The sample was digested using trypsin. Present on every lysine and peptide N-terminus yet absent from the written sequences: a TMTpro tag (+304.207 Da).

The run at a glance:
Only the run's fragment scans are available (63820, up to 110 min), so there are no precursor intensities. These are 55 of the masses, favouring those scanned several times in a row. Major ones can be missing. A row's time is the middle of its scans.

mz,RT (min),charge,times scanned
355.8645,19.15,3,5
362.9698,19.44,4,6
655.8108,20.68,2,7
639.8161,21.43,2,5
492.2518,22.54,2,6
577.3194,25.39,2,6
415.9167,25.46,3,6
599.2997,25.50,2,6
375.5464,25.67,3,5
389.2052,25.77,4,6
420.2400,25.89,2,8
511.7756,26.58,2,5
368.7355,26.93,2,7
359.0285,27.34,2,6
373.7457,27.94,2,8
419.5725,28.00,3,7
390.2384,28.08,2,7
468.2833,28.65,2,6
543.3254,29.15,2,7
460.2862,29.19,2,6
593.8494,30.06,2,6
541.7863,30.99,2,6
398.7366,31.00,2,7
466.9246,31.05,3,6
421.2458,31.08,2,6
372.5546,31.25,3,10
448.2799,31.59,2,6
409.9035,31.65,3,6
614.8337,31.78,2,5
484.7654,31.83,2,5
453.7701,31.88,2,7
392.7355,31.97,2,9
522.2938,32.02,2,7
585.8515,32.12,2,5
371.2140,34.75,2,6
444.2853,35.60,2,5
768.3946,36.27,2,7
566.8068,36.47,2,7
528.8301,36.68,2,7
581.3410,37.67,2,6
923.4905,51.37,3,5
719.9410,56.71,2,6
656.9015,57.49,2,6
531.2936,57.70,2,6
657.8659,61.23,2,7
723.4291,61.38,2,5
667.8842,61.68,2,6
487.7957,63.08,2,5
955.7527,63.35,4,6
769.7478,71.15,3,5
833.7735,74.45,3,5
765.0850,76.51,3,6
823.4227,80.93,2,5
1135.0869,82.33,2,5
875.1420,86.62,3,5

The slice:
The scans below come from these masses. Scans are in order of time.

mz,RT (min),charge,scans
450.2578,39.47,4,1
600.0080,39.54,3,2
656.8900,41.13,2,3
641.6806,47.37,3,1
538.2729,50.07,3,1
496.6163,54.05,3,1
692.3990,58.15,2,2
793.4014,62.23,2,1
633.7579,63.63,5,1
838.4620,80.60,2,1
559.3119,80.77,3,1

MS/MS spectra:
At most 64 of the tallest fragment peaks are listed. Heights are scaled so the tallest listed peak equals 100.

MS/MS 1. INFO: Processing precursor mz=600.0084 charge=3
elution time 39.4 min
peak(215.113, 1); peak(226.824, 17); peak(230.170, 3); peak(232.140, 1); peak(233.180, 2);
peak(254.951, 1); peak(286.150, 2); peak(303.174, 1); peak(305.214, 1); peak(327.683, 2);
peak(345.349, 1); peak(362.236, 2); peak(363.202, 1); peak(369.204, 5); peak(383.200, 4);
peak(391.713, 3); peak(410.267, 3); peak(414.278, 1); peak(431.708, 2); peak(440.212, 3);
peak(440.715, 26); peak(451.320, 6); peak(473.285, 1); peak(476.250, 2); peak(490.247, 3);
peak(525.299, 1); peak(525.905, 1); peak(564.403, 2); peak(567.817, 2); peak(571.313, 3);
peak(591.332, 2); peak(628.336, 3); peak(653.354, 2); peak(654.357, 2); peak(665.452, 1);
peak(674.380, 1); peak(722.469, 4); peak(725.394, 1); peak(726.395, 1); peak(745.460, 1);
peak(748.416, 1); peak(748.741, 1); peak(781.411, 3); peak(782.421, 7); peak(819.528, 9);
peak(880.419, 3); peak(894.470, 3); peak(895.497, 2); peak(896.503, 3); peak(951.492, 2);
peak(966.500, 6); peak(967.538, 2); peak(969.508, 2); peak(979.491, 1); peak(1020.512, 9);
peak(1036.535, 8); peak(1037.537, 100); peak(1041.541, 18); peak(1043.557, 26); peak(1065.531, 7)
Assigned peaks:
305.214,cleaved tag
383.200,b4^2
410.267,y5^2
414.278,a1
431.708,b5-18^2
440.715,b5^2
451.320,y1
490.247,b6^2
564.403,y2
571.313,b2
628.336,b3
665.452,y3
722.469,y4
819.528,y5
880.419,b5
951.492,a6
979.491,b6
ID: HEGHDVPGTLK
How sure: 99%

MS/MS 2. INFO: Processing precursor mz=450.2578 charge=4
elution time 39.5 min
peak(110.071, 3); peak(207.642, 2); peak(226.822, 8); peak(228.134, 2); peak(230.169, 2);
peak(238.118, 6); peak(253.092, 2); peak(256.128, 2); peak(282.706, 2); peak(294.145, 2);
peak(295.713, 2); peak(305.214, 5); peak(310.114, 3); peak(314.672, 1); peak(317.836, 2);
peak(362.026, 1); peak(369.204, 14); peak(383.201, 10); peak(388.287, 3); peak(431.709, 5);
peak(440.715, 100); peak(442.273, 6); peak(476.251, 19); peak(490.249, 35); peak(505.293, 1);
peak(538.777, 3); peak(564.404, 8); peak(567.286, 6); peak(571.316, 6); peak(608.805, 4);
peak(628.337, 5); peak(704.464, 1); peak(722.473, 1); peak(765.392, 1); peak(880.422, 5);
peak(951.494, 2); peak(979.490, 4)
Same neutral mass as scan 1, in a different charge state and at about the same time. Shared peaks include scan 1's b3, b4^2, b5, b5^2, b6, b6^2, y2 and y4.
Assigned peaks:
110.071,Imm-H
238.118,int PGT-18
253.092,int HD
256.128,int PGT
282.706,y2^2
294.145,b5^3
305.214,cleaved tag
310.114,int GHD
314.672,b3^2
383.201,b4^2
431.709,b5-18^2
440.715,b5^2
442.273,b1
490.249,b6^2
538.777,b7^2
564.404,y2
567.286,b8^2
571.316,b2
608.805,b9-18^2
628.337,b3
704.464,y4-18
722.473,y4
765.392,b4
880.422,b5
951.494,a6
979.490,b6
ID: HEGHDVPGTLK
How sure: 99%

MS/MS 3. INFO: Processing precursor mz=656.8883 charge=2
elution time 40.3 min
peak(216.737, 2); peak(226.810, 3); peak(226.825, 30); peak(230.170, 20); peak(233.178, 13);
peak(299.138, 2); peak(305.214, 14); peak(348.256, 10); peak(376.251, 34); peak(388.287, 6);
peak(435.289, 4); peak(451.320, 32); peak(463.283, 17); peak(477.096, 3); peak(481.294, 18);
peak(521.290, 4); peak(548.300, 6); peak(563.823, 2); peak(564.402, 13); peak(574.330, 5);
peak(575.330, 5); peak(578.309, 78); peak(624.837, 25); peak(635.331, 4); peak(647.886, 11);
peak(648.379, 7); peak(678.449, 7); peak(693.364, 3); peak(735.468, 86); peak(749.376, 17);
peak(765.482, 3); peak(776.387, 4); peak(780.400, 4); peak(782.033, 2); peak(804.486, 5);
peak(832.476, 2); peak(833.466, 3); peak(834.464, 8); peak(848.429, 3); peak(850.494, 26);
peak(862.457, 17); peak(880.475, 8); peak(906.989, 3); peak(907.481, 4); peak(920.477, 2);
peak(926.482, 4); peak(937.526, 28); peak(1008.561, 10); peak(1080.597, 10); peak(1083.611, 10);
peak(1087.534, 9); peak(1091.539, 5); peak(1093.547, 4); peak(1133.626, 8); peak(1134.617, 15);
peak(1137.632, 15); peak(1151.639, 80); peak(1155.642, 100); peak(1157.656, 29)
Assigned peaks:
305.214,cleaved tag
348.256,a1
376.251,b1
435.289,a2
451.320,y1
463.283,b2
564.402,y2
578.309,b3
635.331,b4
647.886,parent-18^2
648.379,parent-17^2
678.449,y3
735.468,y4
749.376,b5
833.466,y5-17
834.464,a6
850.494,y5
862.457,b6
937.526,y6
ID: ASN[Deamidated]GNLK
How sure: 99%

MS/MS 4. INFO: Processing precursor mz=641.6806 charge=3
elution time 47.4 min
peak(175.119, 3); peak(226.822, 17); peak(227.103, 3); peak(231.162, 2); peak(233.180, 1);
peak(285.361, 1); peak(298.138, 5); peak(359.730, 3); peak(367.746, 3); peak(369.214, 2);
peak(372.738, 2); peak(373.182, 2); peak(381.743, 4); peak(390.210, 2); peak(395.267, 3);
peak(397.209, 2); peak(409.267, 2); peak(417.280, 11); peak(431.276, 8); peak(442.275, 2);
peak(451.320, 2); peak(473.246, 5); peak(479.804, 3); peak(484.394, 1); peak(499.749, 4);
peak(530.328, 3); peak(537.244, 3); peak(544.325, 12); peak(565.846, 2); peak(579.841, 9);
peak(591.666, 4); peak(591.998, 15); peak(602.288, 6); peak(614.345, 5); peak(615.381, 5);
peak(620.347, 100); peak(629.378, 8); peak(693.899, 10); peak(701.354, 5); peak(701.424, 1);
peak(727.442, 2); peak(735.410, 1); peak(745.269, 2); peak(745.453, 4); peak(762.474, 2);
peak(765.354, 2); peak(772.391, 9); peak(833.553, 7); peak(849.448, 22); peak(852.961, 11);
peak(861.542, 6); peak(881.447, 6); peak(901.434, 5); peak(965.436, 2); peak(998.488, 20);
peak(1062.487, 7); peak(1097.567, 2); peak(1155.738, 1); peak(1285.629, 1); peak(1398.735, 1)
Assigned peaks:
175.119,y1
231.162,b1^2
298.138,int PEA
372.738,b4-18^2
373.182,y3-17
381.743,b4^2
390.210,y3
397.209,int VPEA
431.276,b5^2
473.246,y4-64
479.804,b6^2
537.244,y4
544.325,b7^2
579.841,b8^2
602.288,y5-64
620.347,parent-64^3
629.378,b9^2
693.899,b10^2
701.354,y6-64
745.453,b4-17
762.474,b4
765.354,y6
772.391,y7-64
833.553,a5
861.542,b5
901.434,y8-64
965.436,y8
998.488,y9-64
1062.487,y9
1285.629,y12-64
ID: RISTVPEAVEM[Oxidation]QSR
How sure: 99%

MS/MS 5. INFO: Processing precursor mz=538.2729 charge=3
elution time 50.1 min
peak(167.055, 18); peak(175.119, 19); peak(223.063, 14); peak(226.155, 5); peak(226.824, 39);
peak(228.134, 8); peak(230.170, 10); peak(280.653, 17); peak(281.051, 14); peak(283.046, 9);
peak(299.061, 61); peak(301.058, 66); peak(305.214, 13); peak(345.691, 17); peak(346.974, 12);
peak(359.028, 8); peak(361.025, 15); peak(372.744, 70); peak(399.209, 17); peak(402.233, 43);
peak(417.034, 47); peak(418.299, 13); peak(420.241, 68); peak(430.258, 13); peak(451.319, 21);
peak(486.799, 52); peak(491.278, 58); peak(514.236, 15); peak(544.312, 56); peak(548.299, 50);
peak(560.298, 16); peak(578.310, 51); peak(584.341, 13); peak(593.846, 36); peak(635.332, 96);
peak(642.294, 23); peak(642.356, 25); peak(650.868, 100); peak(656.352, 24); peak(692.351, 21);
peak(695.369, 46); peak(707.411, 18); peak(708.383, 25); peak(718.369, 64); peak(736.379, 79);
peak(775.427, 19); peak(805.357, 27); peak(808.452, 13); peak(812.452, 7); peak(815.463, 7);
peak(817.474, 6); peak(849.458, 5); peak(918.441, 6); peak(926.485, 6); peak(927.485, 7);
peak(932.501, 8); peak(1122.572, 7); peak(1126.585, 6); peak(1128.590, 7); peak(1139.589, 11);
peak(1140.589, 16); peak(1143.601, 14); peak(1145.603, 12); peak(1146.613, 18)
Assigned peaks:
175.119,y1
305.214,cleaved tag
399.209,y3
420.241,b1
514.236,y4
548.299,b3
642.294,y5
695.369,b4
805.357,y6
808.452,b5
918.441,y7
ID: DGAFLYQDSHR
How sure: 98%
Probably co-isolated: DASGTINVDIDHKR [z=4] - b2 491.278, b3 578.310, b4 635.332, b5 736.379, b6 849.458

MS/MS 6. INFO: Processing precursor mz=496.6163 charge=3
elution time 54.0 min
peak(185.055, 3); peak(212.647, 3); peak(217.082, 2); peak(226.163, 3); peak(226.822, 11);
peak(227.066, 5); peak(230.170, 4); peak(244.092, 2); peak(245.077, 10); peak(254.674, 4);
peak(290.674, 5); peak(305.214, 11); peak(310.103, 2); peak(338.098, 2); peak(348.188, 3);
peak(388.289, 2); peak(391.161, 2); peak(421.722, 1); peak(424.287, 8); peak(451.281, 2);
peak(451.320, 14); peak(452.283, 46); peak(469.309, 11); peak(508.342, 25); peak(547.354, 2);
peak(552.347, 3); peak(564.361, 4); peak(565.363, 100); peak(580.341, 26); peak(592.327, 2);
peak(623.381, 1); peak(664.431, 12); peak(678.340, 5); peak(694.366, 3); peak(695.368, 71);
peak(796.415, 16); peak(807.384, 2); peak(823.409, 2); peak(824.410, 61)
Assigned peaks:
217.082,int DE-28
226.163,y1^2
227.066,int DE-18
244.092,int QD
245.077,int DE
254.674,y2^2
305.214,cleaved tag
424.287,a1
451.320,y1
452.283,b1
508.342,y2
547.354,y3-18
552.347,a2
565.363,y3
580.341,b2
664.431,y4
678.340,b3-17
695.368,b3
796.415,a4
807.384,b4-17
824.410,b4
ID: FQDEVGGK
How sure: 99%

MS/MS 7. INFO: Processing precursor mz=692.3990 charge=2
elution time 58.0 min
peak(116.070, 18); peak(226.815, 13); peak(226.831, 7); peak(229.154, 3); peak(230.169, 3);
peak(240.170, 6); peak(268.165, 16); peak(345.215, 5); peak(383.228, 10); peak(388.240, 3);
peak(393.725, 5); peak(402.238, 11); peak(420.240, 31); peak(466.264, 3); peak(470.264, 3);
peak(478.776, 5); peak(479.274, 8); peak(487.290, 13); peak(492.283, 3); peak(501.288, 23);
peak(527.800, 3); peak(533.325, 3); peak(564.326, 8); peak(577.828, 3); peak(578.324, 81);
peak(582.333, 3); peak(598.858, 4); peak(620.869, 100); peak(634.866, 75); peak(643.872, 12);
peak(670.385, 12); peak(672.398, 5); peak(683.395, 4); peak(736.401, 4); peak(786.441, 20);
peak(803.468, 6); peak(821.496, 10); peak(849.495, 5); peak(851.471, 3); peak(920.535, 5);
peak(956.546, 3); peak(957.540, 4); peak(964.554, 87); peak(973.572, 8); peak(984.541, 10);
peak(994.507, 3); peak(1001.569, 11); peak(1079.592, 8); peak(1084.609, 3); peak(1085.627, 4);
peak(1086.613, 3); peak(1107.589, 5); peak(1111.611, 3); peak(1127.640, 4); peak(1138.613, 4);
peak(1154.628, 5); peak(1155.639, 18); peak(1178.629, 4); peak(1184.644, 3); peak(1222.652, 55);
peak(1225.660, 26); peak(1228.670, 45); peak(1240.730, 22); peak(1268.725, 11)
Assigned peaks:
116.070,y1
229.154,y2
268.165,y3-18
383.228,y4
420.240,b1
466.264,y5-18
492.283,b6-18^2
501.288,b6^2
533.325,b2
578.324,b8^2
634.866,b9^2
672.398,b3-17
683.395,parent-18^2
786.441,b4-17
803.468,b4
851.471,y8
964.554,y9
973.572,a6
984.541,b6-17
1001.569,b6
1127.640,a8
1138.613,b8-17
1155.639,b8
1240.730,a9
1268.725,b9
ID: DLRNPTPGIP
How sure: 99%

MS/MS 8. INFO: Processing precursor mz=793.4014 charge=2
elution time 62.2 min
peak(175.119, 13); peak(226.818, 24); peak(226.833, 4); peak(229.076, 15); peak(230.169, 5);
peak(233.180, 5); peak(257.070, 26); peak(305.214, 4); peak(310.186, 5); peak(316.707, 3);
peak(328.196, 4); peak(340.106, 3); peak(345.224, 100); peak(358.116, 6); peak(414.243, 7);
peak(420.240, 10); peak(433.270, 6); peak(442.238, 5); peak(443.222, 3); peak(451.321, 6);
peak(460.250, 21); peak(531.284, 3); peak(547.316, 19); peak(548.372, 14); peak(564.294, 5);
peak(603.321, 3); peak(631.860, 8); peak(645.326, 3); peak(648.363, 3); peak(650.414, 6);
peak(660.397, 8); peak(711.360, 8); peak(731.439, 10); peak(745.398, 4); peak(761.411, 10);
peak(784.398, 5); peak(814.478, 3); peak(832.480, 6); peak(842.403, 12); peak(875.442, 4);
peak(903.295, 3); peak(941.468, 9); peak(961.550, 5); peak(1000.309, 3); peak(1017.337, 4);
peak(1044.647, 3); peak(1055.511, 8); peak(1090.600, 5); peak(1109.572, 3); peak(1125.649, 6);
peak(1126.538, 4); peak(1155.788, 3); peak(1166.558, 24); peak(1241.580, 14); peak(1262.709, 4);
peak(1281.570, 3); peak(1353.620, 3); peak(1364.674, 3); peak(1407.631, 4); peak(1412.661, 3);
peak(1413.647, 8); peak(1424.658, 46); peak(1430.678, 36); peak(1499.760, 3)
Assigned peaks:
175.119,y1
305.214,cleaved tag
328.196,y3-17
345.224,y3
420.240,b1
442.238,y4-18
443.222,y4-17
460.250,y4
531.284,y5
564.294,b3
645.326,y6
711.360,b4
784.398,parent-18^2
842.403,b5
875.442,y8
941.468,b6
1055.511,b7
1126.538,b8
1166.558,y11
1241.580,b9
1281.570,b10-17
ID: DGSFMVNAN[Deamidated]GLR
How sure: 99%

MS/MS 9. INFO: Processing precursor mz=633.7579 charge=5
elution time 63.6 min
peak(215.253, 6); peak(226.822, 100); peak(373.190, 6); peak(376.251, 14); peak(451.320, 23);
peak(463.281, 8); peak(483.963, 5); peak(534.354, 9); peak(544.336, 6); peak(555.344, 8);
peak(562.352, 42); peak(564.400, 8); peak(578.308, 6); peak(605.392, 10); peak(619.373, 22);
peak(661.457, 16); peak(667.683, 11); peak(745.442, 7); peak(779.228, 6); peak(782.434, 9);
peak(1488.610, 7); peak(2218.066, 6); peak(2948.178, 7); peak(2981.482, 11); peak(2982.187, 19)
Assigned peaks:
451.320,y1
463.281,b2
555.344,b5^2
564.400,y2
578.308,b3
619.373,b6^2
661.457,y3
782.434,b9^2
ID: TGDVKQPNDPGEITNEVTPIK
How sure: 90%

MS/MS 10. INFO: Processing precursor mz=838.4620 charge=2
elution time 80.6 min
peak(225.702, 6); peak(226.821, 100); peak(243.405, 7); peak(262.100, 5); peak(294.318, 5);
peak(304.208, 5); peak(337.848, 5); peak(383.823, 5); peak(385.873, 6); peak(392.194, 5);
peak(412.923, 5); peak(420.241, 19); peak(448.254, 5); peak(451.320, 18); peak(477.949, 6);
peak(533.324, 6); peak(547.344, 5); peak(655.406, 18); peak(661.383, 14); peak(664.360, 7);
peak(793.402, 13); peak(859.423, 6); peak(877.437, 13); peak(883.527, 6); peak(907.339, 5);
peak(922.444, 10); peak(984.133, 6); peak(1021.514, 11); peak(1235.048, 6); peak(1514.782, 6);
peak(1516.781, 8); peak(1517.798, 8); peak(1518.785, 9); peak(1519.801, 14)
Assigned peaks:
420.241,b1
451.320,y1
533.324,b2
655.406,y3
664.360,b3
793.402,b4
883.527,y5
922.444,b5
1021.514,b6
ID: DIMEEVGFK
How sure: 99%

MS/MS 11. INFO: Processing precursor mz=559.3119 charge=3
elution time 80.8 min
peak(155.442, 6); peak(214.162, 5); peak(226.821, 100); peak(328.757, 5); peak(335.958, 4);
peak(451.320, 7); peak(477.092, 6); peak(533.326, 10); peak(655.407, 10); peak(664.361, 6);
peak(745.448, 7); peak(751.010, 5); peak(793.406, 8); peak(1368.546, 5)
Same neutral mass as scan 10, in a different charge state and at about the same time. Recurring here: that scan's b2, b3, b4, y1 and y3.
Assigned peaks:
451.320,y1
533.326,b2
655.407,y3
664.361,b3
793.406,b4
ID: DIMEEVGFK
How sure: 99%

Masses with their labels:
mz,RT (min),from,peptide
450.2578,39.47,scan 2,HEGHDVPGTLK
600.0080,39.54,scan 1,HEGHDVPGTLK
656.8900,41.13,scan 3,ASN[Deamidated]GNLK
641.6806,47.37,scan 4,RISTVPEAVEM[Oxidation]QSR
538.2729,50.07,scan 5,DGAFLYQDSHR
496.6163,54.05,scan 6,FQDEVGGK
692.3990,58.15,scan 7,DLRNPTPGIP
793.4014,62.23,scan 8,DGSFMVNAN[Deamidated]GLR
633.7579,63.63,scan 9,TGDVKQPNDPGEITNEVTPIK
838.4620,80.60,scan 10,DIMEEVGFK
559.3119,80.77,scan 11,DIMEEVGFK